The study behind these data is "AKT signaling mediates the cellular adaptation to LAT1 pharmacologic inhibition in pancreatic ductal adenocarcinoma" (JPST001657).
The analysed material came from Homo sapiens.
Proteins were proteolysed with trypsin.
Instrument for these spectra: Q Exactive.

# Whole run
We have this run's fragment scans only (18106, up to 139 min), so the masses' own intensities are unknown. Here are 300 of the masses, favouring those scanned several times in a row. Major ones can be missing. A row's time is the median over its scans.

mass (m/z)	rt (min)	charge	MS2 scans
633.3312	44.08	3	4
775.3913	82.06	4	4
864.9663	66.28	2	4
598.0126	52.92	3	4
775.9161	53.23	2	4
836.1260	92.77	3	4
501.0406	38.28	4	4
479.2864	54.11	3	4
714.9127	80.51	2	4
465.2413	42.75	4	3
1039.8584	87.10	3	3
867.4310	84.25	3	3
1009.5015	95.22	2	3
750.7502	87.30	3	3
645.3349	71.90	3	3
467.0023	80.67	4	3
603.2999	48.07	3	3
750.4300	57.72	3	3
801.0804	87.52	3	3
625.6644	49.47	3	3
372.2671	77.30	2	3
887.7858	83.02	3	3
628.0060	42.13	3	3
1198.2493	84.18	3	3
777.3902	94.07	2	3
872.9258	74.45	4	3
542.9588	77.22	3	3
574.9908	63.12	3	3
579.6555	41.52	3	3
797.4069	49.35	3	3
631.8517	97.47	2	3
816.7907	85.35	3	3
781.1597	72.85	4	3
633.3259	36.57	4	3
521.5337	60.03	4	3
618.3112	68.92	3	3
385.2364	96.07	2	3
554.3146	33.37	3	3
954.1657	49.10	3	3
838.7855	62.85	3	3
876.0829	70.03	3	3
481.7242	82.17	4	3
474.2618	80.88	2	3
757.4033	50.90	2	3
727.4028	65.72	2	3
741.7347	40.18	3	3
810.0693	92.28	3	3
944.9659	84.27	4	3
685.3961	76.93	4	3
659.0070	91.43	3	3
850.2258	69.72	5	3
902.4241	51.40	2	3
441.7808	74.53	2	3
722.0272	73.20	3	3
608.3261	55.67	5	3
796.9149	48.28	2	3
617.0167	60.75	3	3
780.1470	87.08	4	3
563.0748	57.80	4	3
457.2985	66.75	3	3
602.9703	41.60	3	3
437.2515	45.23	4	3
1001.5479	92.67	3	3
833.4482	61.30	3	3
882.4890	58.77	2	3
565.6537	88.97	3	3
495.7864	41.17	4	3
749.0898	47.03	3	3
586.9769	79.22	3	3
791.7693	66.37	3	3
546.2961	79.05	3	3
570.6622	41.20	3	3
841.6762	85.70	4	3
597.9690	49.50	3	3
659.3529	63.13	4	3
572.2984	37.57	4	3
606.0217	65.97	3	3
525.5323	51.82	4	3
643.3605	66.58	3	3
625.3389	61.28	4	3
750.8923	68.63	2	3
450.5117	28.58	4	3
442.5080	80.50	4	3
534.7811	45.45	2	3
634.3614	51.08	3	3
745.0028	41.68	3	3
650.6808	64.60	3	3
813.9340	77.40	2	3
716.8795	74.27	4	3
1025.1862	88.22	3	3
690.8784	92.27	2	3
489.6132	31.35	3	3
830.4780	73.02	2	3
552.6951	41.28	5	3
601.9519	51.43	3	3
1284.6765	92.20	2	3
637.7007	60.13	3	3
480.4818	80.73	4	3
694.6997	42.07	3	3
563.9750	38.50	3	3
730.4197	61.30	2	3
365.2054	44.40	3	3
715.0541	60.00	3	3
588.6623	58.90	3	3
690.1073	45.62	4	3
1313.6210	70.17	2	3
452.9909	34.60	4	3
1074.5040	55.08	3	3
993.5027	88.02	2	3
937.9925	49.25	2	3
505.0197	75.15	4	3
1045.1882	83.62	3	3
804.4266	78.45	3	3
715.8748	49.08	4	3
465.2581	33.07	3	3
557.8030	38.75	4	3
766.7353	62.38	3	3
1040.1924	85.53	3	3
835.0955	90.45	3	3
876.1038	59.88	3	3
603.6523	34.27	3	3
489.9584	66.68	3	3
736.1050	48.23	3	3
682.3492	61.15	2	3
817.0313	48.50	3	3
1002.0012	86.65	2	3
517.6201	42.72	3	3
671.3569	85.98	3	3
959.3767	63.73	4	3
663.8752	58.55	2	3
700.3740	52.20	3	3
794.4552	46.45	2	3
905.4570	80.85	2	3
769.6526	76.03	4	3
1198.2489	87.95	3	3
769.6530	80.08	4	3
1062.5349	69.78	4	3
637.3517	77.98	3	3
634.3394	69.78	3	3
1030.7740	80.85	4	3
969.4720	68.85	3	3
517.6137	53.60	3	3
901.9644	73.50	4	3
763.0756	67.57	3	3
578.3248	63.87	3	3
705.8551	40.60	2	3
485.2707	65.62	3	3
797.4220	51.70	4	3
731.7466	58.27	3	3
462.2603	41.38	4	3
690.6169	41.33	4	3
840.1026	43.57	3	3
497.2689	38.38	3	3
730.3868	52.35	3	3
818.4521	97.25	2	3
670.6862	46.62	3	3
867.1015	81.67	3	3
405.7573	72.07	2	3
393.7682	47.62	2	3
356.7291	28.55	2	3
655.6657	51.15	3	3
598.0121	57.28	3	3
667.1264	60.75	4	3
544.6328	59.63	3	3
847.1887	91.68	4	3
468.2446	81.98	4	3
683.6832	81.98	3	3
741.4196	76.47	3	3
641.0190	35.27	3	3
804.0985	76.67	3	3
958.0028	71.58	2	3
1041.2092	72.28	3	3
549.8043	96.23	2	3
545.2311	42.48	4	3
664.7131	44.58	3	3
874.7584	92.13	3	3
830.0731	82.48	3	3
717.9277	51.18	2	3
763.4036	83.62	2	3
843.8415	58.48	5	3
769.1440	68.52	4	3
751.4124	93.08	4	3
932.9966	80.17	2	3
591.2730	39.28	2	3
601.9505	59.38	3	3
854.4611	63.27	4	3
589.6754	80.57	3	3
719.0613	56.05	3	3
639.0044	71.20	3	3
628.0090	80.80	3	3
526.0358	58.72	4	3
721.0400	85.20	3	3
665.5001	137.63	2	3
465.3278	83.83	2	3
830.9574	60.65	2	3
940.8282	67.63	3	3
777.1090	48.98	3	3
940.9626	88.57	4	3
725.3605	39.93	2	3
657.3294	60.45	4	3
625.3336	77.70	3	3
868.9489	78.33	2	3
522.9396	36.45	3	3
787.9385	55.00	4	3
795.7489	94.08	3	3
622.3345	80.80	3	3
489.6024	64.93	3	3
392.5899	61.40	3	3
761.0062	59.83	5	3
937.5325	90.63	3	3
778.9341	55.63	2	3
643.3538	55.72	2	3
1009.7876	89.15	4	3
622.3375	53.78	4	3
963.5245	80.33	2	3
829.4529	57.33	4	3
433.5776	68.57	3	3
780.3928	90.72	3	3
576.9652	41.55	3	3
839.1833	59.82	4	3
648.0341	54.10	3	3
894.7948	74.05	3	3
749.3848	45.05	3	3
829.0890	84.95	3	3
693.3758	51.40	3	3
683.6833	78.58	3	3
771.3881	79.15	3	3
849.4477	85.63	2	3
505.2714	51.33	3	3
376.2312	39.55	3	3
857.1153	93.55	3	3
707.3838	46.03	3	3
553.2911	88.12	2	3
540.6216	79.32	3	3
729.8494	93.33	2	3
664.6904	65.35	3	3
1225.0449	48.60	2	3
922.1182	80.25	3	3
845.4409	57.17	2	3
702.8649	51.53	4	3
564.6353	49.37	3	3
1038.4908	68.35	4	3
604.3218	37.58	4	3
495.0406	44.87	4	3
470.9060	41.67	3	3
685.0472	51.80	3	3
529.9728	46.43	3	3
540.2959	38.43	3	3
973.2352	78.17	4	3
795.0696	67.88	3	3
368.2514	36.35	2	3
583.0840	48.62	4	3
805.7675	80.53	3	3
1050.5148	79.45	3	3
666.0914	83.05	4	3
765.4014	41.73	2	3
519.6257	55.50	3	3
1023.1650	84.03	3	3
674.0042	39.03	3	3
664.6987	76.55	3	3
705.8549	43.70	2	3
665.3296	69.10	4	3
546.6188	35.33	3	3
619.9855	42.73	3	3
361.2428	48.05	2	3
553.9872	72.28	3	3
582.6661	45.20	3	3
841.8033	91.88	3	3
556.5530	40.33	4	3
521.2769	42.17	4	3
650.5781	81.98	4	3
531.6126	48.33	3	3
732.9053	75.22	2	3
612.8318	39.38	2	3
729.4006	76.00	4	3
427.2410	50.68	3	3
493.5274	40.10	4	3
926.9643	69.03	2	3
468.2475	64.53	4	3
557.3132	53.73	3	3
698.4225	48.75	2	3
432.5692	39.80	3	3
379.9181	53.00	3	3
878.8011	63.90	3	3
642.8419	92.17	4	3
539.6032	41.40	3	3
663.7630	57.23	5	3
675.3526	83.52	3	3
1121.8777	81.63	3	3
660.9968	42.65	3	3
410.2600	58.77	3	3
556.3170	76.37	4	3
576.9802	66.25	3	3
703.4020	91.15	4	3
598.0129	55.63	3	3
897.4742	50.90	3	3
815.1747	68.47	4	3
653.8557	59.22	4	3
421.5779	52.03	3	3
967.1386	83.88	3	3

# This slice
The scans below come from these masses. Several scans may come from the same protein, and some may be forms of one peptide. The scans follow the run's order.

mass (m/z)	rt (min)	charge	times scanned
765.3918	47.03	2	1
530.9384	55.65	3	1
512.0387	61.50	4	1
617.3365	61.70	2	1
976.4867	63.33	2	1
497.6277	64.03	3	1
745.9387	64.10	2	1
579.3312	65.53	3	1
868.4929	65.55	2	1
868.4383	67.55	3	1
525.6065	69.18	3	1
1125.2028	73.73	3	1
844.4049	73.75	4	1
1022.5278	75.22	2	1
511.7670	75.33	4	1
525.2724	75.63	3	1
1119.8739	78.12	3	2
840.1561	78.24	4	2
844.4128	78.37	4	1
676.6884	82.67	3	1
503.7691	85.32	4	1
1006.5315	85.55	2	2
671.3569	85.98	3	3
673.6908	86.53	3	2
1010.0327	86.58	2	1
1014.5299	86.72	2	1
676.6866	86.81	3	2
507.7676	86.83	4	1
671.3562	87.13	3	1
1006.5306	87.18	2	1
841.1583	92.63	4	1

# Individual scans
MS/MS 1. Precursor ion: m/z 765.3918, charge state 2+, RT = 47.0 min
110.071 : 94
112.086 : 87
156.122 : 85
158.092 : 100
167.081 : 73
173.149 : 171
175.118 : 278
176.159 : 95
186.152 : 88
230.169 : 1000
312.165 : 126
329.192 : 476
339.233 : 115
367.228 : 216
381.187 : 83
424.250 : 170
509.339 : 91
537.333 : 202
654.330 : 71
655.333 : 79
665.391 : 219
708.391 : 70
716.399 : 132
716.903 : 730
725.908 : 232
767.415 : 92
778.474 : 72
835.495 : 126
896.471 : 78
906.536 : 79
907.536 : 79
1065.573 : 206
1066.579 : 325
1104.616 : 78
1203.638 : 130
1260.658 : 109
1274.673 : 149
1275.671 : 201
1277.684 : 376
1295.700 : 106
Top candidate: [+229.1629]-HGLQLGAQS[+79.9663]PGR (0.99)
Source protein: Zinc finger protein 687 (ZNF687, Q8N1G0)
Interpreted peaks: H immonium = 110.071; R-NH3 immonium = 112.086; y1-NH3 = 158.092; y1 = 175.118; intact tag = 230.169; y3-NH3 = 312.165; y3 = 329.192; a1 = 339.233; b1 = 367.228; b2 = 424.250; a3 = 509.339; b3 = 537.333; y7-H3PO4 = 654.330; b4 = 665.391; p-H3PO4++ = 716.399; y8-H3PO4 = 767.415; b5 = 778.474; b6 = 835.495; b7 = 906.536; b7 iso1 = 907.536; y11-H3PO4 = 1065.573

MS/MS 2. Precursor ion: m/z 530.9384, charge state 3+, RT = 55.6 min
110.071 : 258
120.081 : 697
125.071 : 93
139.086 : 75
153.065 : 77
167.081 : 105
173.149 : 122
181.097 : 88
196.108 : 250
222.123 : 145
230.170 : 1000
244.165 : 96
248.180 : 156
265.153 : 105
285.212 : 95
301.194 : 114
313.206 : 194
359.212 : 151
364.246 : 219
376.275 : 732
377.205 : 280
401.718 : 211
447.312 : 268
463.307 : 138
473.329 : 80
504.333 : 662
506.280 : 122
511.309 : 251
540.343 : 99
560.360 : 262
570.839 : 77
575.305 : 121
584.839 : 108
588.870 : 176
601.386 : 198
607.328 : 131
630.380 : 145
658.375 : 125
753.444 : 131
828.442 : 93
Top candidate: [+229.1629]-M[+15.9949]PTFST[+79.9663]PGAK[+229.1629] (0.65); alternatively [+229.1629]-M[+15.9949]PTFS[+79.9663]TPGAK[+229.1629] (0.30)
Localization is not certain.
Source protein: Neuroblast differentiation-associated protein AHNAK (AHNAK, Q09666)
Interpreted peaks for the leading candidate: F immonium = 120.081; intact tag = 230.170; y4++ = 301.194; y1 = 376.275; b1 = 377.205; y2 = 447.312; y3 = 504.333; b3-CH4SO = 511.309; b3 = 575.305; y4 = 601.386; b4-CH4SO = 658.375

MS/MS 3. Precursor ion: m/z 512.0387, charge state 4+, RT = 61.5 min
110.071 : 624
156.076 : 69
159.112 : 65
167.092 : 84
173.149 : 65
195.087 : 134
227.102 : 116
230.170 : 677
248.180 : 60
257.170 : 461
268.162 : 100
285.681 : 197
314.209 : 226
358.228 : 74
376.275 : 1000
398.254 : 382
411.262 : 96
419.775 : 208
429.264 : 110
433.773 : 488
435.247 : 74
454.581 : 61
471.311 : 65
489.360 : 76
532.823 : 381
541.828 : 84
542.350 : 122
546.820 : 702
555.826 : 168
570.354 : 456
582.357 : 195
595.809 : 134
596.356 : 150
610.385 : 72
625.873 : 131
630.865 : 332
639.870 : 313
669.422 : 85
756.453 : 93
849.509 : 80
Top candidate: [+229.1629]-AGLRVS[+79.9663]APEVSVGHK[+229.1629] (0.99)
Source protein: Neuroblast differentiation-associated protein AHNAK (AHNAK, Q09666)
Interpreted peaks: H immonium = 110.071; int GH-CO = 167.092; int GH = 195.087; int PE = 227.102; intact tag = 230.170; y2++ = 257.170; y3++ = 285.681; b4++ = 314.209; b2 = 358.228; y1 = 376.275; b6-H3PO4++ = 398.254; b7-H3PO4++ = 433.773; b3 = 471.311; b9-H3PO4++ = 546.820; y3 = 570.354; b9++ = 595.809; b10-H3PO4++ = 596.356; b4-NH3 = 610.385; b11-H3PO4++ = 639.870; y4 = 669.422; y5 = 756.453

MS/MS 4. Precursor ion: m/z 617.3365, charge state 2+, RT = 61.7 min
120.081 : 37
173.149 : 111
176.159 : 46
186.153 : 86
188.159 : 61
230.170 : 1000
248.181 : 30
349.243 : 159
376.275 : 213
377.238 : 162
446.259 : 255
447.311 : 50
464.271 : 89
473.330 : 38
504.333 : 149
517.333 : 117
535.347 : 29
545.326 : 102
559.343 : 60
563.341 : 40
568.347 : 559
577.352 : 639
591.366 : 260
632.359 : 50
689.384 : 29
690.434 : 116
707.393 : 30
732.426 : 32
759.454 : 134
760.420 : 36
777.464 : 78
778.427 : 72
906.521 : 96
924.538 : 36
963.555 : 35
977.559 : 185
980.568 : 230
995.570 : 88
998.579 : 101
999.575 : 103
Top candidate: [+229.1629]-FS[+79.9663]VSGAK[+229.1629] (0.98)
Source protein: Neuroblast differentiation-associated protein AHNAK (AHNAK, Q09666)
Interpreted peaks: F immonium = 120.081; intact tag = 230.170; a1 = 349.243; y1 = 376.275; b1 = 377.238; b2-H3PO4 = 446.259; y2 = 447.311; y3 = 504.333; b3-H3PO4 = 545.326; p-H3PO4++ = 568.347; y4 = 591.366; b4-H3PO4 = 632.359; b5-H3PO4 = 689.384; y5 = 690.434; y6-H3PO4 = 759.454; b6-H3PO4 = 760.420

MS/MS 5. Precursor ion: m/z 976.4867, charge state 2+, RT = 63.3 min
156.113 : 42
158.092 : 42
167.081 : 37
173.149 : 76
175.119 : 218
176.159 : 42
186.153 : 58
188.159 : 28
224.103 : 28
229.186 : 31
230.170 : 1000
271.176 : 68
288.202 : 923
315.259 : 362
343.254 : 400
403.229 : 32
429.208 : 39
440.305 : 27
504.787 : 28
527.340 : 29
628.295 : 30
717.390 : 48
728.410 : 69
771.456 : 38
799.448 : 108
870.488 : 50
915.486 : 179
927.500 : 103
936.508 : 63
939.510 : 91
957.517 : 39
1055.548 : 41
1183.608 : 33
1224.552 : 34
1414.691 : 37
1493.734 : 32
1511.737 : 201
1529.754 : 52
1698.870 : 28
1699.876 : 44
Top candidate: [+229.1629]-LPSGSGAAS[+79.9663]PTGSAVDIR (0.95)
Source protein: Neuroblast differentiation-associated protein AHNAK (AHNAK, Q09666)
Interpreted peaks: y1-NH3 = 158.092; y1 = 175.119; intact tag = 230.170; y2-NH3 = 271.176; y2 = 288.202; a1 = 315.259; b1 = 343.254; y3 = 403.229; b2 = 440.305; b3 = 527.340; y7 = 717.390; b6 = 728.410; a7 = 771.456; b7 = 799.448; b8 = 870.488; y9 = 915.486; p-H3PO4++ = 927.500; b9-H3PO4 = 939.510; y11-H3PO4 = 1055.548; y13-H3PO4 = 1183.608; y12 = 1224.552; y16-H3PO4 = 1414.691; y17-H3PO4 = 1511.737

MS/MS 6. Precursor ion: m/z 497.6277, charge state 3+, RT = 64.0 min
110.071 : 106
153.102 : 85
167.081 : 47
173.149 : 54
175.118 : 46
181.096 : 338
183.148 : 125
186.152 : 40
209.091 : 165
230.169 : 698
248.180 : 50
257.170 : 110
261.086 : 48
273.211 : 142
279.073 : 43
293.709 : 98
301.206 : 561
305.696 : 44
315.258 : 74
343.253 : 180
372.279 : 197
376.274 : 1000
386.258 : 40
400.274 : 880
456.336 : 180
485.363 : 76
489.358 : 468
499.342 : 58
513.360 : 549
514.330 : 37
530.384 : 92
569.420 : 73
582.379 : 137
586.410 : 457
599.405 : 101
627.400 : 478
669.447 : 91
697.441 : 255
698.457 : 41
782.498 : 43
Top candidate: [+229.1629]-AVLNPT[+79.9663]PIK[+229.1629] (0.99)
Source protein: Rho-related GTP-binding protein RhoG (RHOG, P84095)
Interpreted peaks: intact tag = 230.169; a1 = 273.211; int PT[+79.9663] = 279.073; y3++ = 293.709; b1 = 301.206; a2 = 372.279; y1 = 376.274; b2 = 400.274; a3 = 485.363; y2 = 489.358; b3 = 513.360; y3 = 586.410; a4 = 599.405; b4 = 627.400; y4-H3PO4 = 669.447

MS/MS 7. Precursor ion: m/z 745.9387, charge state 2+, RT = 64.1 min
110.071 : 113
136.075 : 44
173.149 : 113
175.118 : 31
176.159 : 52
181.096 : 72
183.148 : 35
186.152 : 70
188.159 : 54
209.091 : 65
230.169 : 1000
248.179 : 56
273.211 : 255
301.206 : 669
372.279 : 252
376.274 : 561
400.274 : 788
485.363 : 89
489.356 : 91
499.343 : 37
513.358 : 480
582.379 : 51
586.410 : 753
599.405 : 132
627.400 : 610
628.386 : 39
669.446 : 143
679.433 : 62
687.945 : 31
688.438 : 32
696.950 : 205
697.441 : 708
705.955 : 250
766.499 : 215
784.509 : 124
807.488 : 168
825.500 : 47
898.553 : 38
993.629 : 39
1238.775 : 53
Same neutral mass as scan 6, at another charge and at about the same time. Recurring here: that scan's b1, b2, b3, b4, y1, y2 and y3.
Top candidate: [+229.1629]-AVLNPT[+79.9663]PIK[+229.1629] (0.99)
Source protein: Rho-related GTP-binding protein RhoG (RHOG, P84095)
Interpreted peaks: intact tag = 230.169; a1 = 273.211; b1 = 301.206; a2 = 372.279; y1 = 376.274; b2 = 400.274; a3 = 485.363; y2 = 489.356; b3 = 513.358; y3 = 586.410; a4 = 599.405; b4 = 627.400; y4-H3PO4 = 669.446; p-H3PO4++ = 696.950; y5-H3PO4 = 766.499; b6-H3PO4 = 807.488; y7-H3PO4 = 993.629

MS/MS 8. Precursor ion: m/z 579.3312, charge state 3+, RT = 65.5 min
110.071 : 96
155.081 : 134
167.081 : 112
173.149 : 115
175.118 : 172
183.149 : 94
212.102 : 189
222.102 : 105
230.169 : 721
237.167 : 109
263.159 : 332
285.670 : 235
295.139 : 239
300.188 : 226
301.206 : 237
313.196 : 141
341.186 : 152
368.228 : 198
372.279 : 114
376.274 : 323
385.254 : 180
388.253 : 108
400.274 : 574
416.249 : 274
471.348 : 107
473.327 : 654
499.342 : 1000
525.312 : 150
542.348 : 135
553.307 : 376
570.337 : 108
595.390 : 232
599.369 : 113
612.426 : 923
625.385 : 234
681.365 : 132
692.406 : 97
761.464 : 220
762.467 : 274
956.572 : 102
Top candidate: [+229.1629]-AVVLPGGTATS[+79.9663]PK[+229.1629] (0.90)
Source protein: Zinc finger protein 687 (ZNF687, Q8N1G0)
Interpreted peaks: int PG = 155.081; int PGG = 212.102; intact tag = 230.169; y2++ = 237.167; b1 = 301.206; a2 = 372.279; y1 = 376.274; b2 = 400.274; a3 = 471.348; y2 = 473.327; b3 = 499.342; y3-H3PO4 = 542.348; y10-H3PO4++ = 570.337; b4 = 612.426

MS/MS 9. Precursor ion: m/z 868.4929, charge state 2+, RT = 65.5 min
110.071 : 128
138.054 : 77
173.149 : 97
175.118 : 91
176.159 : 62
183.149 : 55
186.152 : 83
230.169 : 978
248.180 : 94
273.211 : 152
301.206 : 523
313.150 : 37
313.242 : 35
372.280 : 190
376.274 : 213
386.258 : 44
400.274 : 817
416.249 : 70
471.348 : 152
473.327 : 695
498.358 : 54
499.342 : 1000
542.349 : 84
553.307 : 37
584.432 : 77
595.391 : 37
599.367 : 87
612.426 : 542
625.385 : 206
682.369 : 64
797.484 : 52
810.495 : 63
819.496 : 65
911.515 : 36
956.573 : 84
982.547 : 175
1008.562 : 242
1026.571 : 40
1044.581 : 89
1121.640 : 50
Same neutral mass as scan 8, at another charge and at about the same time. The peaks in common include that scan's b1, b2, b3, b4, y1 and y2.
Top candidate: [+229.1629]-AVVLPGGTATS[+79.9663]PK[+229.1629] (0.90); alternatively [+229.1629]-AVVLPGGT[+79.9663]ATSPK[+229.1629] (0.05)
Localization is not certain.
Source protein: Zinc finger protein 687 (ZNF687, Q8N1G0)
Interpreted peaks for the leading candidate: intact tag = 230.169; a1 = 273.211; b1 = 301.206; int PGGT = 313.150; a2 = 372.280; y1 = 376.274; b2 = 400.274; a3 = 471.348; y2 = 473.327; b3 = 499.342; y3-H3PO4 = 542.349; a4 = 584.432; b4 = 612.426; p-H3PO4++ = 819.496; y9-H3PO4 = 1026.571

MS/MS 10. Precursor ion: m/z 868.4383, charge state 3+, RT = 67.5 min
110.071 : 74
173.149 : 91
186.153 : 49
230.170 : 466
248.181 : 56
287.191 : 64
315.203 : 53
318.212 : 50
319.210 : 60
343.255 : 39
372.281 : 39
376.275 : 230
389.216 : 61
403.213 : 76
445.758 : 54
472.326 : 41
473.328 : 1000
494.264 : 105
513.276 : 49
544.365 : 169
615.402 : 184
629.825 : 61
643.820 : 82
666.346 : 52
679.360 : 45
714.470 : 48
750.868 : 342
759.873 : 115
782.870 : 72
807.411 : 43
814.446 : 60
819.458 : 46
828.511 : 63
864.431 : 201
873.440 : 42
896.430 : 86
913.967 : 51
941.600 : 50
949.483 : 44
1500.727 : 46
Top candidate: [+229.1629]-TGTC[+57.0215]RIS[+79.9663]M[+15.9949]SEVDLNVAAPK[+229.1629] (0.85); alternatively [+229.1629]-TGTC[+57.0215]RISM[+15.9949]S[+79.9663]EVDLNVAAPK[+229.1629] (0.05); alternatively [+229.1629]-T[+79.9663]GTC[+57.0215]RISM[+15.9949]SEVDLNVAAPK[+229.1629] (0.05)
Localization is not certain.
Source protein: Neuroblast differentiation-associated protein AHNAK (AHNAK, Q09666)
Interpreted peaks for the leading candidate: intact tag = 230.170; y1 = 376.275; b5++ = 403.213; y2 = 473.328; b7-H3PO4++ = 494.264; y3 = 544.365; y4 = 615.402; y5 = 714.470; b12-H3PO4++ = 782.870; y6 = 828.511; b14-H3PO4++ = 896.430; y7 = 941.600

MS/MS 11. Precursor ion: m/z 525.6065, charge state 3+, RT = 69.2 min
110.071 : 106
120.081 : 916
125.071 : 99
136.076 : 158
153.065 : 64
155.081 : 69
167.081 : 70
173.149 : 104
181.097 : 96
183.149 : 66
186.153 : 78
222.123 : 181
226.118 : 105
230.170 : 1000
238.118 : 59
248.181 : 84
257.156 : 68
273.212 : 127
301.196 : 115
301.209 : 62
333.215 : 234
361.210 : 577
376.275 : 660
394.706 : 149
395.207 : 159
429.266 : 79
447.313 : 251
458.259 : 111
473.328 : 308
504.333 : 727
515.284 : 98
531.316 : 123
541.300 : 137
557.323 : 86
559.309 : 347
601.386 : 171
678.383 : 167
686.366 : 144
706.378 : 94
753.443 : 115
Top candidate: [+229.1629]-MPTFST[+79.9663]PGAK[+229.1629] (0.70); alternatively [+229.1629]-MPTFS[+79.9663]TPGAK[+229.1629] (0.30)
Localization is not certain.
Source protein: Neuroblast differentiation-associated protein AHNAK (AHNAK, Q09666)
Interpreted peaks for the leading candidate: F immonium = 120.081; int PG = 155.081; int PGA = 226.118; intact tag = 230.170; y4++ = 301.196; a1 = 333.215; b1 = 361.210; y1 = 376.275; y2 = 447.313; b2 = 458.259; y3 = 504.333; a3 = 531.316; b3-H2O = 541.300; b3 = 559.309; y4 = 601.386; a4 = 678.383; b4 = 706.378

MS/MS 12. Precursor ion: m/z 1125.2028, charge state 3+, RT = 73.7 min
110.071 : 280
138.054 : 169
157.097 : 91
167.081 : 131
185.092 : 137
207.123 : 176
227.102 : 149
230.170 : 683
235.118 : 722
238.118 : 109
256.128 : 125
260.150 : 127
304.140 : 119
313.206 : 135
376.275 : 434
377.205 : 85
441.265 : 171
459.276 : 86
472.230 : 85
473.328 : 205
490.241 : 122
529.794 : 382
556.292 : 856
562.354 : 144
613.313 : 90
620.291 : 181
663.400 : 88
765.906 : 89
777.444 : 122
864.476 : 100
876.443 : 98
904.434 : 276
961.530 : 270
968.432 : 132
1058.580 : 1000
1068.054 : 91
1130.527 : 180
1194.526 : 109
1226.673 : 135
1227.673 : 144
Top candidate: [+229.1629]-M[+15.9949]QN[+0.9840]GFGS[+79.9663]PEPSLPGTPHSPAPPSGGTWK[+229.1629] (0.85)
Source protein: Zinc finger protein 687 (ZNF687, Q8N1G0)
Interpreted peaks: H immonium = 110.071; intact tag = 230.170; int PGT-H2O = 238.118; int PGT = 256.128; y1 = 376.275; b1 = 377.205; b2-CH4SO = 441.265; int PGTPH = 490.241; y8++ = 529.794; b3-CH4SO = 556.292; y2 = 562.354; b4-CH4SO = 613.313; b3 = 620.291; y3 = 663.400; y5 = 777.444; y6 = 864.476; y7 = 961.530; y8 = 1058.580; y10 = 1226.673; y10 iso1 = 1227.673

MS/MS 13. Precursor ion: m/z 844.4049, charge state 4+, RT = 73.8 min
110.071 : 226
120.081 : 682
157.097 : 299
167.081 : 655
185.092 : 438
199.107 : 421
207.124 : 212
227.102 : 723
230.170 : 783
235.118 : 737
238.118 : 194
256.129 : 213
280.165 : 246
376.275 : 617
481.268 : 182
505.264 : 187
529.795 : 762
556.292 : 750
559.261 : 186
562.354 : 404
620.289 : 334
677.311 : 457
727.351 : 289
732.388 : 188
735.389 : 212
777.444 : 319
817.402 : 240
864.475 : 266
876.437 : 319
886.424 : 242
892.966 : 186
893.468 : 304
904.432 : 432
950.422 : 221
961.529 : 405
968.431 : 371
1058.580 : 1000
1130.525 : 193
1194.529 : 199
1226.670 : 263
Top candidate: [+229.1629]-M[+15.9949]QN[+0.9840]GFGSPEPSLPGTPHS[+79.9663]PAPPSGGTWK[+229.1629] selected as M+1 (0.90)
Source protein: Zinc finger protein 687 (ZNF687, Q8N1G0)
Interpreted peaks: H immonium = 110.071; F immonium = 120.081; int SP-CO = 157.097; int SP-H2O = 167.081; int SP = 185.092; int TP = 199.107; int PH-CO = 207.124; int PE = 227.102; intact tag = 230.170; int PH = 235.118; int PGT-H2O = 238.118; int PGT = 256.129; y1 = 376.275; y7++ = 481.268; b2 = 505.264; y8++ = 529.795; b3-CH4SO = 556.292; y2 = 562.354; b3 = 620.289; b4 = 677.311; y5 = 777.444; b6-CH4SO = 817.402; y6 = 864.475; y16-H3PO4++ = 892.966; y16-H3PO4++ iso1 = 893.468; b7-CH4SO = 904.432; b7-H2O = 950.422; y7 = 961.529; b7 = 968.431; y8 = 1058.580; b9-CH4SO = 1130.525; b9 = 1194.529; y10 = 1226.670

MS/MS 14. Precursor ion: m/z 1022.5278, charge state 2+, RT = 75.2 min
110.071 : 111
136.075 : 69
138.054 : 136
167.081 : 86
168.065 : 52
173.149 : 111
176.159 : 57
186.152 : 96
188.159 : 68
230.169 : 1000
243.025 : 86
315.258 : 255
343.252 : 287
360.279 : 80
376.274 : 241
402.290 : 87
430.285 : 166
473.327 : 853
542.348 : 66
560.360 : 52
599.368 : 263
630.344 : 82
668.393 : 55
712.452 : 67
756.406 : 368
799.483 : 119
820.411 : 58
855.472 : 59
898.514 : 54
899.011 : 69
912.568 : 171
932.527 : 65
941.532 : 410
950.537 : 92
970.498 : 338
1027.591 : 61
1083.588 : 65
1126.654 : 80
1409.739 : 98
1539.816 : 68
Top candidate: [+229.1629]-ISM[+15.9949]QDVDLSLGS[+79.9663]PK[+229.1629] (0.98)
Source protein: Neuroblast differentiation-associated protein AHNAK (AHNAK, Q09666)
Interpreted peaks: intact tag = 230.169; a1 = 315.258; b1 = 343.252; y1 = 376.274; a2 = 402.290; b2 = 430.285; y2 = 473.327; y3-H3PO4 = 542.348; y4-H3PO4 = 599.368; y5-H3PO4 = 712.452; b5-CH4SO = 756.406; y6-H3PO4 = 799.483; b5 = 820.411; b6-CH4SO = 855.472; y7-H3PO4 = 912.568; b7-CH4SO = 970.498; y8-H3PO4 = 1027.591; b8-CH4SO = 1083.588; y9-H3PO4 = 1126.654

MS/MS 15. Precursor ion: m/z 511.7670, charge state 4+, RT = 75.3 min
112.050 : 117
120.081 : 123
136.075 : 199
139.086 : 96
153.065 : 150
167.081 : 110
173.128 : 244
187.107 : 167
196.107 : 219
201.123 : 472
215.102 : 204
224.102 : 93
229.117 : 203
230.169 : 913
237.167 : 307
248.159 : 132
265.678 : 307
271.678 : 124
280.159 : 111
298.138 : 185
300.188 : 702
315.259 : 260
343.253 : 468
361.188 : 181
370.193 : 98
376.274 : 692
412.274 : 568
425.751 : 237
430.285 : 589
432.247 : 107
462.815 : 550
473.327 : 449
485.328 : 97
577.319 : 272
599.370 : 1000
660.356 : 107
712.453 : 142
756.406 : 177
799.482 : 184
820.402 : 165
The same neutral mass as scan 14, in a different charge state and at about the same time. The peaks in common include that scan's b1, b2, b5, y1 and y2.
Top candidate: [+229.1629]-ISM[+15.9949]QDVDLSLGS[+79.9663]PK[+229.1629] (0.99)
Source protein: Neuroblast differentiation-associated protein AHNAK (AHNAK, Q09666)
Interpreted peaks: int LS-CO = 173.128; int DV-CO = 187.107; int LS = 201.123; int DV = 215.102; int DL = 229.117; intact tag = 230.169; y2++ = 237.167; y3-H3PO4++ = 271.678; y4-H3PO4++ = 300.188; a1 = 315.259; b1 = 343.253; y1 = 376.274; b2-H2O = 412.274; b2 = 430.285; y2 = 473.327; b3 = 577.319; y4-H3PO4 = 599.370; y5-H3PO4 = 712.453; b5-CH4SO = 756.406; y6-H3PO4 = 799.482; b5 = 820.402

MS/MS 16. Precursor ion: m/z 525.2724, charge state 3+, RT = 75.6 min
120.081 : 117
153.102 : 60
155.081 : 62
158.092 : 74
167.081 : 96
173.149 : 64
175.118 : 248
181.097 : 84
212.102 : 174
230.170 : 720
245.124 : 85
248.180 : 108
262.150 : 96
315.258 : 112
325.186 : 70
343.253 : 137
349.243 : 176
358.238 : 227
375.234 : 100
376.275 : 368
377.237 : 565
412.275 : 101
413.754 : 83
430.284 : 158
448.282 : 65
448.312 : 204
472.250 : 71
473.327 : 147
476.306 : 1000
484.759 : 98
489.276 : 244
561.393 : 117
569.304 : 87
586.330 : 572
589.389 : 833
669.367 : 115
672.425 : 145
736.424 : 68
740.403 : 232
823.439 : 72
Top candidate: [+229.1629]-FVLM[+15.9949]AT[+79.9663]PNLSR (0.99)
Source protein: Arf-GAP with GTPase, ANK repeat and PH domain-containing protein 1 (AGAP1, Q9UPQ3)
Interpreted peaks: F immonium = 120.081; y1-NH3 = 158.092; y1 = 175.118; int PN = 212.102; intact tag = 230.170; y2-NH3 = 245.124; y2 = 262.150; int PNL = 325.186; a1 = 349.243; y3 = 375.234; b1 = 377.237; a2 = 448.312; y4-NH3 = 472.250; b2 = 476.306; y4 = 489.276; a3 = 561.393; y5-NH3 = 569.304; y5 = 586.330; b3 = 589.389; y6-H3PO4 = 669.367; b4-CH4SO = 672.425; b4 = 736.424; y7-H3PO4 = 740.403

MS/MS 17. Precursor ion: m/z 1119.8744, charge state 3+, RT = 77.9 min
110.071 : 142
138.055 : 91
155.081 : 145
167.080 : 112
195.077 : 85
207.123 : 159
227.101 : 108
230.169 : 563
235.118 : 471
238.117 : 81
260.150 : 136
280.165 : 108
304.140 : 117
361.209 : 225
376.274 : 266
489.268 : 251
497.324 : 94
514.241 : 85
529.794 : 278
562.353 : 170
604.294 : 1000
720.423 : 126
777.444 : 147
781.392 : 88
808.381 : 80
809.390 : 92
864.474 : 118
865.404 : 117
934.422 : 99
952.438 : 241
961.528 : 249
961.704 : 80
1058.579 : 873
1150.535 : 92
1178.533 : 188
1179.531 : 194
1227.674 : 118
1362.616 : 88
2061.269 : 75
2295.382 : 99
Compared with scan 12, this peptide measures about 15.99 Da lighter. Shared peaks include that scan's y1, y2, y5, y6, y7, y8 and y8++. Moved by the same mass: scan 12's b3 to 604.294.
Top candidate: [+229.1629]-MQN[+0.9840]GFGS[+79.9663]PEPSLPGTPHSPAPPSGGTWK[+229.1629] (0.90)
Source protein: Zinc finger protein 687 (ZNF687, Q8N1G0)
Interpreted peaks: H immonium = 110.071; int PG = 155.081; int PH-CO = 207.123; int PE = 227.101; intact tag = 230.169; int PH = 235.118; b1 = 361.209; y1 = 376.274; b2 = 489.268; y8++ = 529.794; y2 = 562.353; b3 = 604.294; y4 = 720.423; y5 = 777.444; b5 = 808.381; y6 = 864.474; b6 = 865.404; b7-H3PO4 = 934.422; y7 = 961.528; y8 = 1058.579

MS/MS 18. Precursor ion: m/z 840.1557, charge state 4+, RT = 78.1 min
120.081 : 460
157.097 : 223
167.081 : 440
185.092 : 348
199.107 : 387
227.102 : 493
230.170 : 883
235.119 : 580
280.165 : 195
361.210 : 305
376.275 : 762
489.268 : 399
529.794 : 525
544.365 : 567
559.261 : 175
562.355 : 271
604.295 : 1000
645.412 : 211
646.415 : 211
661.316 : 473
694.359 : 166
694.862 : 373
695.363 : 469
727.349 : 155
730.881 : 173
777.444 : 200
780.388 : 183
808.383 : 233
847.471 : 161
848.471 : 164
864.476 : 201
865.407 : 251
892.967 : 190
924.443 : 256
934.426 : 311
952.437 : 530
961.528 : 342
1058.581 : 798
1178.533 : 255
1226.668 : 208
Same neutral mass as scan 17, in a different charge state and at about the same time. Recurring here: that scan's b6, y1, y2, y5, y6, y7, y8 and y8++.
Top candidate: [+229.1629]-MQN[+0.9840]GFGS[+79.9663]PEPSLPGTPHSPAPPSGGTWK[+229.1629] (0.90)
Source protein: Zinc finger protein 687 (ZNF687, Q8N1G0)
Interpreted peaks: F immonium = 120.081; int PS-CO = 157.097; int PS-H2O = 167.081; int PS = 185.092; int TP = 199.107; int PE = 227.102; intact tag = 230.170; int PH = 235.119; b1 = 361.210; y1 = 376.275; b2 = 489.268; y8++ = 529.794; y2 = 562.355; b3 = 604.295; b4 = 661.316; y5 = 777.444; a5 = 780.388; b5 = 808.383; y6 = 864.476; b6 = 865.407; y16-H2O++ = 892.967; b7-H3PO4 = 934.426; y7 = 961.528; y8 = 1058.581; y10 = 1226.668

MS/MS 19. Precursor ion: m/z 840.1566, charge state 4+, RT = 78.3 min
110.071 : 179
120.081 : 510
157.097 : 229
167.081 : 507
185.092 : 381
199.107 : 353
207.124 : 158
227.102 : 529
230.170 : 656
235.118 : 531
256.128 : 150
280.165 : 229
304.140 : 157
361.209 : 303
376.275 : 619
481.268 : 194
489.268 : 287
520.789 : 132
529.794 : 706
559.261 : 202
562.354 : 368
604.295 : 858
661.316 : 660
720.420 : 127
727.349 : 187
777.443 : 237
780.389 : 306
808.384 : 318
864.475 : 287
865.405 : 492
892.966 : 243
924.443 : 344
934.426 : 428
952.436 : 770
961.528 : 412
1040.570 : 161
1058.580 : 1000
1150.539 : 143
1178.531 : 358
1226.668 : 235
The same precursor as scan 18 and at about the same time. A modification may sit on another residue here, which would move the fragments between the two sites. Shared peaks include that scan's y1, y2, y5, y6, y7, y8, y8++ and y10.
Top candidate: [+229.1629]-MQN[+0.9840]GFGSPEPSLPGTPHS[+79.9663]PAPPSGGTWK[+229.1629] (0.90)
Source protein: Zinc finger protein 687 (ZNF687, Q8N1G0)
Interpreted peaks: H immonium = 110.071; F immonium = 120.081; int SP-CO = 157.097; int SP-H2O = 167.081; int SP = 185.092; int TP = 199.107; int PH-CO = 207.124; int PE = 227.102; intact tag = 230.170; int PH = 235.118; int PGT = 256.128; b1 = 361.209; y1 = 376.275; y7++ = 481.268; b2 = 489.268; y8-H2O++ = 520.789; y8++ = 529.794; y2 = 562.354; b3 = 604.295; b4 = 661.316; y4 = 720.420; y5 = 777.443; a5 = 780.389; b5 = 808.384; y6 = 864.475; b6 = 865.405; y16-H3PO4++ = 892.966; a7 = 924.443; b7-H2O = 934.426; b7 = 952.436; y7 = 961.528; y8-H2O = 1040.570; y8 = 1058.580; a9 = 1150.539; b9 = 1178.531; y10 = 1226.668

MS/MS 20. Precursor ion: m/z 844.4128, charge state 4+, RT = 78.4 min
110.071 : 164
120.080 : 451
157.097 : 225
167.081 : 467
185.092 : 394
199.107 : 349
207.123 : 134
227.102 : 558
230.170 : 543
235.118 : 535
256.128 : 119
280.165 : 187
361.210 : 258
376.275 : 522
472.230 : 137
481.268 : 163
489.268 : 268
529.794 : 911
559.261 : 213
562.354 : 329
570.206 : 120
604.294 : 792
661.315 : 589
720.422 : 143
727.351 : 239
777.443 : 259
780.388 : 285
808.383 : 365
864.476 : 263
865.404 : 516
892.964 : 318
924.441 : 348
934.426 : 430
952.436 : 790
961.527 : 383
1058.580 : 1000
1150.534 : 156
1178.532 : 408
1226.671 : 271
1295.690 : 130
Top candidate: [+229.1629]-M[+15.9949]QNGFGSPEPSLPGTPHS[+79.9663]PAPPSGGTWK[+229.1629] selected as M+2 (0.30); alternatively [+229.1629]-M[+15.9949]QN[+0.9840]GFGSPEPSLPGTPHS[+79.9663]PAPPSGGTWK[+229.1629] selected as M+1 (0.15); alternatively [+229.1629]-MQNGFGSPEPSLP[+15.9949]GTPHS[+79.9663]PAPPSGGTWK[+229.1629] selected as M+2 (0.10); alternatively [+229.1629]-M[+15.9949]QNGFGS[+79.9663]PEPSLPGTPHSPAPPSGGTWK[+229.1629] selected as M+2 (0.05)
Source protein: Zinc finger protein 687 (ZNF687, Q8N1G0), if the peptide is right
Interpreted peaks for the leading candidate: H immonium = 110.071; F immonium = 120.080; intact tag = 230.170; int PGT = 256.128; y1 = 376.275; y7++ = 481.268; y8++ = 529.794; y2 = 562.354; int PHS[+79.9663]PA = 570.206; y4 = 720.422; y5 = 777.443; y6 = 864.476; y16-H3PO4++ = 892.964; y7 = 961.527; y8 = 1058.580; y10 = 1226.671; y11-H3PO4 = 1295.690

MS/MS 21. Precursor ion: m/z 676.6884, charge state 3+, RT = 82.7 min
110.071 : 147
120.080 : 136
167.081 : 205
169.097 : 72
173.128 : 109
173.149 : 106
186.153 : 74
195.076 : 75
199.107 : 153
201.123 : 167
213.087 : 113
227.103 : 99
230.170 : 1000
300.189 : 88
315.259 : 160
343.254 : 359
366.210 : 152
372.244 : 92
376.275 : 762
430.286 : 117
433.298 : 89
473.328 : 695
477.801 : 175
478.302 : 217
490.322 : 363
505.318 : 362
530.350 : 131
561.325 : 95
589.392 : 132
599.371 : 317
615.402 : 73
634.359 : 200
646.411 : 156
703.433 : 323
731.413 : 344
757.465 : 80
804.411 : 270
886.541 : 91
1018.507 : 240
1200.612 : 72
Compared with scan 15, the neutral mass is about 16.00 Da lighter. The peaks in common include that scan's b1, b2, y1 and y2. Shifted by that mass: scan 15's b3 to 561.325, b5 to 804.411.
Top candidate: [+229.1629]-ISMQDVDLSLGS[+79.9663]PK[+229.1629] (0.98)
Source protein: Neuroblast differentiation-associated protein AHNAK (AHNAK, Q09666)
Interpreted peaks: intact tag = 230.170; y4-H3PO4++ = 300.189; a1 = 315.259; b1 = 343.254; y1 = 376.275; b2 = 430.286; y2 = 473.328; b3 = 561.325; y4-H3PO4 = 599.371; b5 = 804.411; b7 = 1018.507; b9-H2O = 1200.612

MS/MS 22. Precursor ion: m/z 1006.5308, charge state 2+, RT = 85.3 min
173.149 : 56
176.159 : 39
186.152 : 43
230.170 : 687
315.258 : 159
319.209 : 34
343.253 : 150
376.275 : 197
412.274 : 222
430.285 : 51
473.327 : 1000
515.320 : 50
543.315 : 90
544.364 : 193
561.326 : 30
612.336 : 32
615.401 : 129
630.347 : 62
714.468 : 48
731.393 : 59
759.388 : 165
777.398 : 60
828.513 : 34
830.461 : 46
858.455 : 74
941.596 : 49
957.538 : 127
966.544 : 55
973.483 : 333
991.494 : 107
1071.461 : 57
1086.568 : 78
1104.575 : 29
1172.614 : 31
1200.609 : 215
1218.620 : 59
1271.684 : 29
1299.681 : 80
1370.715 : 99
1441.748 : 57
Against scan 10, this peptide measures about 591.25 Da lighter. Shared peaks include that scan's y1, y2, y3, y4, y5, y6 and y7.
Top candidate: [+229.1629]-ISMS[+79.9663]EVDLNVAAPK[+229.1629] (0.98)
Source protein: Neuroblast differentiation-associated protein AHNAK (AHNAK, Q09666)
Interpreted peaks: intact tag = 230.170; a1 = 315.258; b1 = 343.253; y1 = 376.275; b2-H2O = 412.274; b2 = 430.285; y2 = 473.327; b3-H2O = 543.315; y3 = 544.364; b3 = 561.326; y4 = 615.401; b4-H3PO4 = 630.347; y5 = 714.468; b5-H3PO4 = 759.388; y6 = 828.513; b6-H3PO4 = 858.455; y7 = 941.596; p-H3PO4++ = 957.538; b7-H3PO4 = 973.483; b7 = 1071.461; b8-H3PO4 = 1086.568; b9-H3PO4 = 1200.609; b10-H3PO4 = 1299.681; b11-H3PO4 = 1370.715; b12-H3PO4 = 1441.748

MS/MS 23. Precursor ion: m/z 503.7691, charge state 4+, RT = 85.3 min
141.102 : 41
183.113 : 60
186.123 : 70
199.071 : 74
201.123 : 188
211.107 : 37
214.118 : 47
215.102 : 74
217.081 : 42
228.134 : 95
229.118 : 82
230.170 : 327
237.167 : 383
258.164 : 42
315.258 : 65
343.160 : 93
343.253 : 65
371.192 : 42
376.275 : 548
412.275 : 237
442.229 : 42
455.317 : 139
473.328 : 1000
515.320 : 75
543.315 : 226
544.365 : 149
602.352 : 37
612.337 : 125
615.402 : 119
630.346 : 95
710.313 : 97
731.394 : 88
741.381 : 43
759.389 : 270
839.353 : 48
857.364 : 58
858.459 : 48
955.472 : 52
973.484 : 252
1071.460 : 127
Same neutral mass as scan 22, in a different charge state and at about the same time. A modification may sit on another residue here, which would move the fragments between the two sites. Shared peaks include scan 22's b1, b7, y1, y2, y3 and y4.
Top candidate: [+229.1629]-IS[+79.9663]MSEVDLNVAAPK[+229.1629] (0.99)
Source protein: Neuroblast differentiation-associated protein AHNAK (AHNAK, Q09666)
Interpreted peaks: int NV-CO = 186.123; int SE-H2O = 199.071; int EV-CO = 201.123; int EV-H2O = 211.107; int NV = 214.118; int VD = 215.102; int SE = 217.081; int LN = 228.134; int EV = 229.118; intact tag = 230.170; y2++ = 237.167; a1 = 315.258; int DLN = 343.160; b1 = 343.253; y1 = 376.275; b2-H3PO4 = 412.275; int VDLN = 442.229; y2-H2O = 455.317; y2 = 473.328; b3-H3PO4 = 543.315; y3 = 544.365; y4 = 615.402; b4-H3PO4 = 630.346; b4-H2O = 710.313; b5-H3PO4 = 759.389; b5-H2O = 839.353; b5 = 857.364; b6-H3PO4 = 858.459; b7-H3PO4 = 973.484; b7 = 1071.460

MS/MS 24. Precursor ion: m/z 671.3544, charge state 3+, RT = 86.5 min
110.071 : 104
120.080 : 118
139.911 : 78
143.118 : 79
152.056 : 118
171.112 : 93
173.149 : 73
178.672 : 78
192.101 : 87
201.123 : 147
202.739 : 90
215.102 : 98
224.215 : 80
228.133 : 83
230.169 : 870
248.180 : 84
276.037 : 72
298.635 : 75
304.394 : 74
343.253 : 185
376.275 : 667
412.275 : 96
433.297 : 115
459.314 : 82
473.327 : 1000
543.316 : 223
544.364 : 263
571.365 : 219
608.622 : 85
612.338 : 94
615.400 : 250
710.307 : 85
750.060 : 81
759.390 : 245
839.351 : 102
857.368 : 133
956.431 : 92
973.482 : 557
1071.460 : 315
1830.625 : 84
Same neutral mass as scan 22, at another charge. A modification may sit on another residue here, which would move the fragments between the two sites. Recurring here: that scan's b1, b7, y1, y2, y3 and y4.
Top candidate: [+229.1629]-IS[+79.9663]MSEVDLNVAAPK[+229.1629] (0.98)
Source protein: Neuroblast differentiation-associated protein AHNAK (AHNAK, Q09666)
Interpreted peaks: int VA-CO = 143.118; int VA = 171.112; int VD = 215.102; int LN = 228.133; intact tag = 230.169; b1 = 343.253; y1 = 376.275; b2-H3PO4 = 412.275; y2 = 473.327; b3-H3PO4 = 543.316; y3 = 544.364; y4 = 615.400; b4-H2O = 710.307; b5-H3PO4 = 759.390; b5-H2O = 839.351; b5 = 857.368; b6 = 956.431; b7-H3PO4 = 973.482; b7 = 1071.460

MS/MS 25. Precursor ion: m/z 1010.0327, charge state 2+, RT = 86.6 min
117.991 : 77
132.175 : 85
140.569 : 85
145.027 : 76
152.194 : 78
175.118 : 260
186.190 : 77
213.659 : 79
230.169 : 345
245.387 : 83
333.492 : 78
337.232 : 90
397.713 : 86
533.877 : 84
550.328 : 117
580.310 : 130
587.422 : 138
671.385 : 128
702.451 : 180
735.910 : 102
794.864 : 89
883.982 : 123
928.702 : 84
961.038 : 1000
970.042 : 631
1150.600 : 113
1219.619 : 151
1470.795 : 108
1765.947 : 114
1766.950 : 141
Top candidate: [+229.1629]-K[+229.1629]DS[+79.9663]LSQLEEYLR (0.90); alternatively [+229.1629]-K[+229.1629]DSLS[+79.9663]QLEEYLR (0.10)
Localization is not certain.
Source protein: Katanin-interacting protein (KATNIP, O60303)
Interpreted peaks for the leading candidate: y1 = 175.118; intact tag = 230.169; b6-H3PO4++ = 550.328; y4 = 580.310; b1 = 587.422; b8-H3PO4++ = 671.385; b2 = 702.451; b9-H3PO4++ = 735.910; p-H3PO4++ = 961.038; y9 = 1150.600; y10-H3PO4 = 1219.619; b9-H3PO4 = 1470.795

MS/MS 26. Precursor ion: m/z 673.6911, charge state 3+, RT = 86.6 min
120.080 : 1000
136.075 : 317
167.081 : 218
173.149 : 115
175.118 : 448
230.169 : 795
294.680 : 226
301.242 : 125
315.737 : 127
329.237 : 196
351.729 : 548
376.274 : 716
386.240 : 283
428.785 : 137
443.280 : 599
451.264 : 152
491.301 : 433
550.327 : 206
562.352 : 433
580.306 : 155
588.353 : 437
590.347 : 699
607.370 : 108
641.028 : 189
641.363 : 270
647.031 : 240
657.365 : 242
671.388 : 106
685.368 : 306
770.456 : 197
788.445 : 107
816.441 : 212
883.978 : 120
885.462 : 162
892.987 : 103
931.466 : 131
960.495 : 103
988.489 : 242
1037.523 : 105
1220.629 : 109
Top candidate: [+229.1629]-K[+229.1629]DS[+79.9663]LSQLEEYLR (0.99)
Source protein: Katanin-interacting protein (KATNIP, O60303)
Interpreted peaks: Y immonium = 136.075; y1 = 175.118; intact tag = 230.169; b2++ = 351.729; b3-H3PO4++ = 386.240; y3 = 451.264; b6-H3PO4++ = 550.327; y4 = 580.306; p-H3PO4+++ = 641.028; p-H3PO4+++ iso1 = 641.363; b8-H3PO4++ = 671.388; y8 = 1037.523

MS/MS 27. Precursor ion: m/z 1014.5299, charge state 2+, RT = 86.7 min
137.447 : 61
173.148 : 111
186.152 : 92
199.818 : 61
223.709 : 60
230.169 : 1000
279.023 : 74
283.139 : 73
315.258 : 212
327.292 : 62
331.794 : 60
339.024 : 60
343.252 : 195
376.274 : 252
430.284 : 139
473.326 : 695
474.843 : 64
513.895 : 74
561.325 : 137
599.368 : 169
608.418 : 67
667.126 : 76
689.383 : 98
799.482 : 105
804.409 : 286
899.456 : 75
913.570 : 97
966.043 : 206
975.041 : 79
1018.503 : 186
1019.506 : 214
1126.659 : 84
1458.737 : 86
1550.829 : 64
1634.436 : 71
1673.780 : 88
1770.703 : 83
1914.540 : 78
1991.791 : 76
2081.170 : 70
Same neutral mass as scan 21, at another charge, but 4 min later. The peaks in common include that scan's b1, b2, b3, b5, b7, y1 and y2.
Top candidate: [+229.1629]-ISMQDVDLSLGS[+79.9663]PK[+229.1629] (0.95)
Source protein: Neuroblast differentiation-associated protein AHNAK (AHNAK, Q09666)
Interpreted peaks: intact tag = 230.169; a1 = 315.258; b1 = 343.252; y1 = 376.274; b2 = 430.284; y2 = 473.326; b3 = 561.325; y4-H3PO4 = 599.368; b4 = 689.383; y6-H3PO4 = 799.482; b5 = 804.409; b7 = 1018.503; b7 iso1 = 1019.506; y9-H3PO4 = 1126.659

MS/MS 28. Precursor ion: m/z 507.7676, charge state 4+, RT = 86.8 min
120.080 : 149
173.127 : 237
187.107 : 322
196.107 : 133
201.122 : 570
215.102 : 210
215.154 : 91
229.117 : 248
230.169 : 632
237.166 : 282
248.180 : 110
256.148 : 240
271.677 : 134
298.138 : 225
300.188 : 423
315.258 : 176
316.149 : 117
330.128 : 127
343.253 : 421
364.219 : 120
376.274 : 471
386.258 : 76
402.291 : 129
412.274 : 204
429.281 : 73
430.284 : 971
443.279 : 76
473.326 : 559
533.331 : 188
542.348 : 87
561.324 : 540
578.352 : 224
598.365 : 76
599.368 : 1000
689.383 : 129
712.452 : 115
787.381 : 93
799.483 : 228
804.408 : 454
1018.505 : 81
The same neutral mass as scan 21, in a different charge state, but 4 min later. Shared peaks include scan 21's b1, b2, b3, b5, b7, y1 and y2.
Top candidate: [+229.1629]-ISMQDVDLSLGS[+79.9663]PK[+229.1629] (0.99)
Source protein: Neuroblast differentiation-associated protein AHNAK (AHNAK, Q09666)
Interpreted peaks: int LS-CO = 173.127; int DV-CO = 187.107; int LS = 201.122; int DV = 215.102; int DL = 229.117; intact tag = 230.169; y2++ = 237.166; y3-H3PO4++ = 271.677; int DLS-H2O = 298.138; y4-H3PO4++ = 300.188; a1 = 315.258; int DLS = 316.149; int DVD = 330.128; b1 = 343.253; y1 = 376.274; a2 = 402.291; b2-H2O = 412.274; b2 = 430.284; y2 = 473.326; a3 = 533.331; y3-H3PO4 = 542.348; b3 = 561.324; y4-H3PO4 = 599.368; b4 = 689.383; y5-H3PO4 = 712.452; b5-NH3 = 787.381; y6-H3PO4 = 799.483; b5 = 804.408; b7 = 1018.505

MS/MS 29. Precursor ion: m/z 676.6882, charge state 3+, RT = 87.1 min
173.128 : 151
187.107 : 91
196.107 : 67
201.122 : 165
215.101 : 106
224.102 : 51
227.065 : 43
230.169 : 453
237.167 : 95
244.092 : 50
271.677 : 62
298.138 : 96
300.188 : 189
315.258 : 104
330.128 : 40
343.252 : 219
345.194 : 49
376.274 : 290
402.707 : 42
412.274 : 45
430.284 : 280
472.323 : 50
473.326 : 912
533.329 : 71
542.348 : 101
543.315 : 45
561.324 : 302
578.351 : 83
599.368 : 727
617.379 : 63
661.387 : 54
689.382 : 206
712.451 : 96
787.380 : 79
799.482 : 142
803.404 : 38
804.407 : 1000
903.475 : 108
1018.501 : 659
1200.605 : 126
The same precursor as scan 21, but 4 min later. Recurring here: scan 21's b1, b2, b3, b5, b7, y1 and y2.
Top candidate: [+229.1629]-ISMQDVDLSLGS[+79.9663]PK[+229.1629] (0.99)
Source protein: Neuroblast differentiation-associated protein AHNAK (AHNAK, Q09666)
Interpreted peaks: int LS-CO = 173.128; int DV-CO = 187.107; int LS = 201.122; int DV = 215.101; intact tag = 230.169; y2++ = 237.167; int QD = 244.092; y3-H3PO4++ = 271.677; y4-H3PO4++ = 300.188; a1 = 315.258; int DVD = 330.128; b1 = 343.252; y1 = 376.274; b2-H2O = 412.274; b2 = 430.284; y2 = 473.326; a3 = 533.329; y3-H3PO4 = 542.348; b3-H2O = 543.315; b3 = 561.324; y4-H3PO4 = 599.368; a4 = 661.387; b4 = 689.382; y5-H3PO4 = 712.451; b5-NH3 = 787.380; y6-H3PO4 = 799.482; b5 = 804.407; b6 = 903.475; b7 = 1018.501; b9-H2O = 1200.605

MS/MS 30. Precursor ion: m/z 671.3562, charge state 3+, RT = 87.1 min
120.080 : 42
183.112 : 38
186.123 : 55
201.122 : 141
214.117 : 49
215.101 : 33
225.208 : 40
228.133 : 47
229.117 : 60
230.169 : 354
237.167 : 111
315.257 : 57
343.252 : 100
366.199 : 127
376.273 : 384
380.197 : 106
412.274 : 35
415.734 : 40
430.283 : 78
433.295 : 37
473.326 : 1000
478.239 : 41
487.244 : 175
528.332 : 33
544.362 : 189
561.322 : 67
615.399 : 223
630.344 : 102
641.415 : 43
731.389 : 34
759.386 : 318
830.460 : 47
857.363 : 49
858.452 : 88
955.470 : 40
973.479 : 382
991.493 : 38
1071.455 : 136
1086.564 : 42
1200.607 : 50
The same neutral mass as scan 22, at another charge, but 2 min later. Shared peaks include that scan's b1, b2, b3, b7, y1, y2, y3 and y4.
Top candidate: [+229.1629]-ISMS[+79.9663]EVDLNVAAPK[+229.1629] (0.99)
Source protein: Neuroblast differentiation-associated protein AHNAK (AHNAK, Q09666)
Interpreted peaks: int NV-CO = 186.123; int EV-CO = 201.122; int NV = 214.117; int VD = 215.101; int LN = 228.133; int EV = 229.117; intact tag = 230.169; y2++ = 237.167; a1 = 315.257; b1 = 343.252; y1 = 376.273; b2-H2O = 412.274; b2 = 430.283; y2 = 473.326; y3 = 544.362; b3 = 561.322; y4 = 615.399; b4-H3PO4 = 630.344; b5-H3PO4 = 759.386; b5 = 857.363; b6-H3PO4 = 858.452; b7-H3PO4 = 973.479; b7 = 1071.455; b8-H3PO4 = 1086.564; b9-H3PO4 = 1200.607

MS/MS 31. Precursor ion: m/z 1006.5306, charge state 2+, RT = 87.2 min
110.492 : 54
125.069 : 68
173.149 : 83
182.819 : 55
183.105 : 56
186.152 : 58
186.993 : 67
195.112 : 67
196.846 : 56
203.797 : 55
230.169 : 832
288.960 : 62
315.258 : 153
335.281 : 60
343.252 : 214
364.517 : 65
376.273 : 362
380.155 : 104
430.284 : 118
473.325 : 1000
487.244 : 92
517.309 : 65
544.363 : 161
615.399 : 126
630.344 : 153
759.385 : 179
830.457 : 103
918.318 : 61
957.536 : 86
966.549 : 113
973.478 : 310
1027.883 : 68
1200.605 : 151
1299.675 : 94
The same neutral mass as scan 30, in a different charge state and at about the same time. Shared peaks include that scan's b1, b2, y1, y2, y3 and y4.
Top candidate: [+229.1629]-ISMS[+79.9663]EVDLNVAAPK[+229.1629] (0.98)
Source protein: Neuroblast differentiation-associated protein AHNAK (AHNAK, Q09666)
Interpreted peaks: intact tag = 230.169; a1 = 315.258; b1 = 343.252; y1 = 376.273; b2 = 430.284; y2 = 473.325; y3 = 544.363; y4 = 615.399; b4-H3PO4 = 630.344; b5-H3PO4 = 759.385; p-H3PO4++ = 957.536; b7-H3PO4 = 973.478; b9-H3PO4 = 1200.605; b10-H3PO4 = 1299.675

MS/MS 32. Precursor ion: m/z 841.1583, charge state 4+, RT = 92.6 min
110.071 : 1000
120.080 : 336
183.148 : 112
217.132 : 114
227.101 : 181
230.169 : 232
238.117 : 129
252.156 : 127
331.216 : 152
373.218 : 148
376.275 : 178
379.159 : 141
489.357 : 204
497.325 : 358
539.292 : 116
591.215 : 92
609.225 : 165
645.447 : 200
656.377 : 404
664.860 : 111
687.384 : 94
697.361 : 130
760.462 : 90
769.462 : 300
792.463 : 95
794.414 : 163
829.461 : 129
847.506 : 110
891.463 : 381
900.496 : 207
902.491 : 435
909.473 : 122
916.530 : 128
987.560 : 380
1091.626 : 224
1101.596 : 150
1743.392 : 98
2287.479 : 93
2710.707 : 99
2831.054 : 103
Top candidate: [+229.1629]-TPLDLFAHFGPEPGDHSDPLPPSAPS[+79.9663]PTR (0.85)
Source protein: Zinc finger protein 687 (ZNF687, Q8N1G0)
Interpreted peaks: H immonium = 110.071; F immonium = 120.080; int PE = 227.101; intact tag = 230.169; b1 = 331.216; y3 = 373.218; y5-H3PO4 = 539.292; int PGDHSD = 609.225; b4 = 656.377; b10++ = 664.860; y7-H3PO4 = 697.361; b5 = 769.462; y8-H3PO4 = 794.414; y9-H3PO4 = 891.463; b6 = 916.530; b7 = 987.560; y11-H3PO4 = 1101.596

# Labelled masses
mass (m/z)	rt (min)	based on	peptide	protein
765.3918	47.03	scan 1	[+229.1629]-HGLQLGAQS[+79.9663]PGR	ZNF687
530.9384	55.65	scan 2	[+229.1629]-M[+15.9949]PTFST[+79.9663]PGAK[+229.1629] (site uncertain)	AHNAK
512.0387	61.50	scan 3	[+229.1629]-AGLRVS[+79.9663]APEVSVGHK[+229.1629]	AHNAK
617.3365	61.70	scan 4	[+229.1629]-FS[+79.9663]VSGAK[+229.1629]	AHNAK
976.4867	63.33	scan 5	[+229.1629]-LPSGSGAAS[+79.9663]PTGSAVDIR	AHNAK
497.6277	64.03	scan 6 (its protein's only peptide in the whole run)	[+229.1629]-AVLNPT[+79.9663]PIK[+229.1629]	RHOG (rests on one peptide)
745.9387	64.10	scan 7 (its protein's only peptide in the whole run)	[+229.1629]-AVLNPT[+79.9663]PIK[+229.1629]	RHOG (rests on one peptide)
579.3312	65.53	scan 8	[+229.1629]-AVVLPGGTATS[+79.9663]PK[+229.1629]	ZNF687
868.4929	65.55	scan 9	[+229.1629]-AVVLPGGTATS[+79.9663]PK[+229.1629] (site uncertain)	ZNF687
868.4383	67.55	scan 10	[+229.1629]-TGTC[+57.0215]RIS[+79.9663]M[+15.9949]SEVDLNVAAPK[+229.1629] (site uncertain)	AHNAK
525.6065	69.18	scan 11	[+229.1629]-MPTFST[+79.9663]PGAK[+229.1629] (site uncertain)	AHNAK
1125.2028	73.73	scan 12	[+229.1629]-M[+15.9949]QN[+0.9840]GFGS[+79.9663]PEPSLPGTPHSPAPPSGGTWK[+229.1629]	ZNF687
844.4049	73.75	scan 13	[+229.1629]-M[+15.9949]QN[+0.9840]GFGSPEPSLPGTPHS[+79.9663]PAPPSGGTWK[+229.1629] selected as M+1	ZNF687
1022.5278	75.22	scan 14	[+229.1629]-ISM[+15.9949]QDVDLSLGS[+79.9663]PK[+229.1629]	AHNAK
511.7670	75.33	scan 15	[+229.1629]-ISM[+15.9949]QDVDLSLGS[+79.9663]PK[+229.1629]	AHNAK
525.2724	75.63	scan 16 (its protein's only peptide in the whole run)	[+229.1629]-FVLM[+15.9949]AT[+79.9663]PNLSR	AGAP1 (rests on one peptide)
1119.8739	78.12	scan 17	[+229.1629]-MQN[+0.9840]GFGS[+79.9663]PEPSLPGTPHSPAPPSGGTWK[+229.1629]	ZNF687
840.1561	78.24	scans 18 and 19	[+229.1629]-MQN[+0.9840]GFGS[+79.9663]PEPSLPGTPHSPAPPSGGTWK[+229.1629]	ZNF687
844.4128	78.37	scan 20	[+229.1629]-M[+15.9949]QNGFGSPEPSLPGTPHS[+79.9663]PAPPSGGTWK[+229.1629] selected as M+2 (only a guess)	ZNF687, if the peptide is right
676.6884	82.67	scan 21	[+229.1629]-ISMQDVDLSLGS[+79.9663]PK[+229.1629]	AHNAK
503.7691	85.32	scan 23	[+229.1629]-IS[+79.9663]MSEVDLNVAAPK[+229.1629]	AHNAK
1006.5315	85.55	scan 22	[+229.1629]-ISMS[+79.9663]EVDLNVAAPK[+229.1629]	AHNAK
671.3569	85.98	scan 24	[+229.1629]-IS[+79.9663]MSEVDLNVAAPK[+229.1629]	AHNAK
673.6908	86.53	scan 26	[+229.1629]-K[+229.1629]DS[+79.9663]LSQLEEYLR	KATNIP
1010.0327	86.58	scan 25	[+229.1629]-K[+229.1629]DS[+79.9663]LSQLEEYLR (site uncertain)	KATNIP
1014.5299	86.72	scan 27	[+229.1629]-ISMQDVDLSLGS[+79.9663]PK[+229.1629]	AHNAK
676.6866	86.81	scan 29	[+229.1629]-ISMQDVDLSLGS[+79.9663]PK[+229.1629]	AHNAK
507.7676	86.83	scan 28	[+229.1629]-ISMQDVDLSLGS[+79.9663]PK[+229.1629]	AHNAK
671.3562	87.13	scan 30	[+229.1629]-ISMS[+79.9663]EVDLNVAAPK[+229.1629]	AHNAK
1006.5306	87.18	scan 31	[+229.1629]-ISMS[+79.9663]EVDLNVAAPK[+229.1629]	AHNAK
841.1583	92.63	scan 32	[+229.1629]-TPLDLFAHFGPEPGDHSDPLPPSAPS[+79.9663]PTR	ZNF687

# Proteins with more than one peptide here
- Scans 1, 8, 9, 12, 13, 17, 18, 19 and 32: 4 peptides of Zinc finger protein 687 (ZNF687, Q8N1G0). These scans cover residues 123-150, 158-186, 423-435 and 1049-1060 of its 1237 residues. Scan 20 may belong here too.
- Scans 2, 3, 4, 5, 10, 11, 14, 15, 21, 22, 23, 24, 27, 28, 29, 30 and 31: 7 peptides of Neuroblast differentiation-associated protein AHNAK (AHNAK, Q09666). These scans cover residues 208-225, 327-341, 439-445, 500-513, 564-582 and 633-642 of its 5890 residues.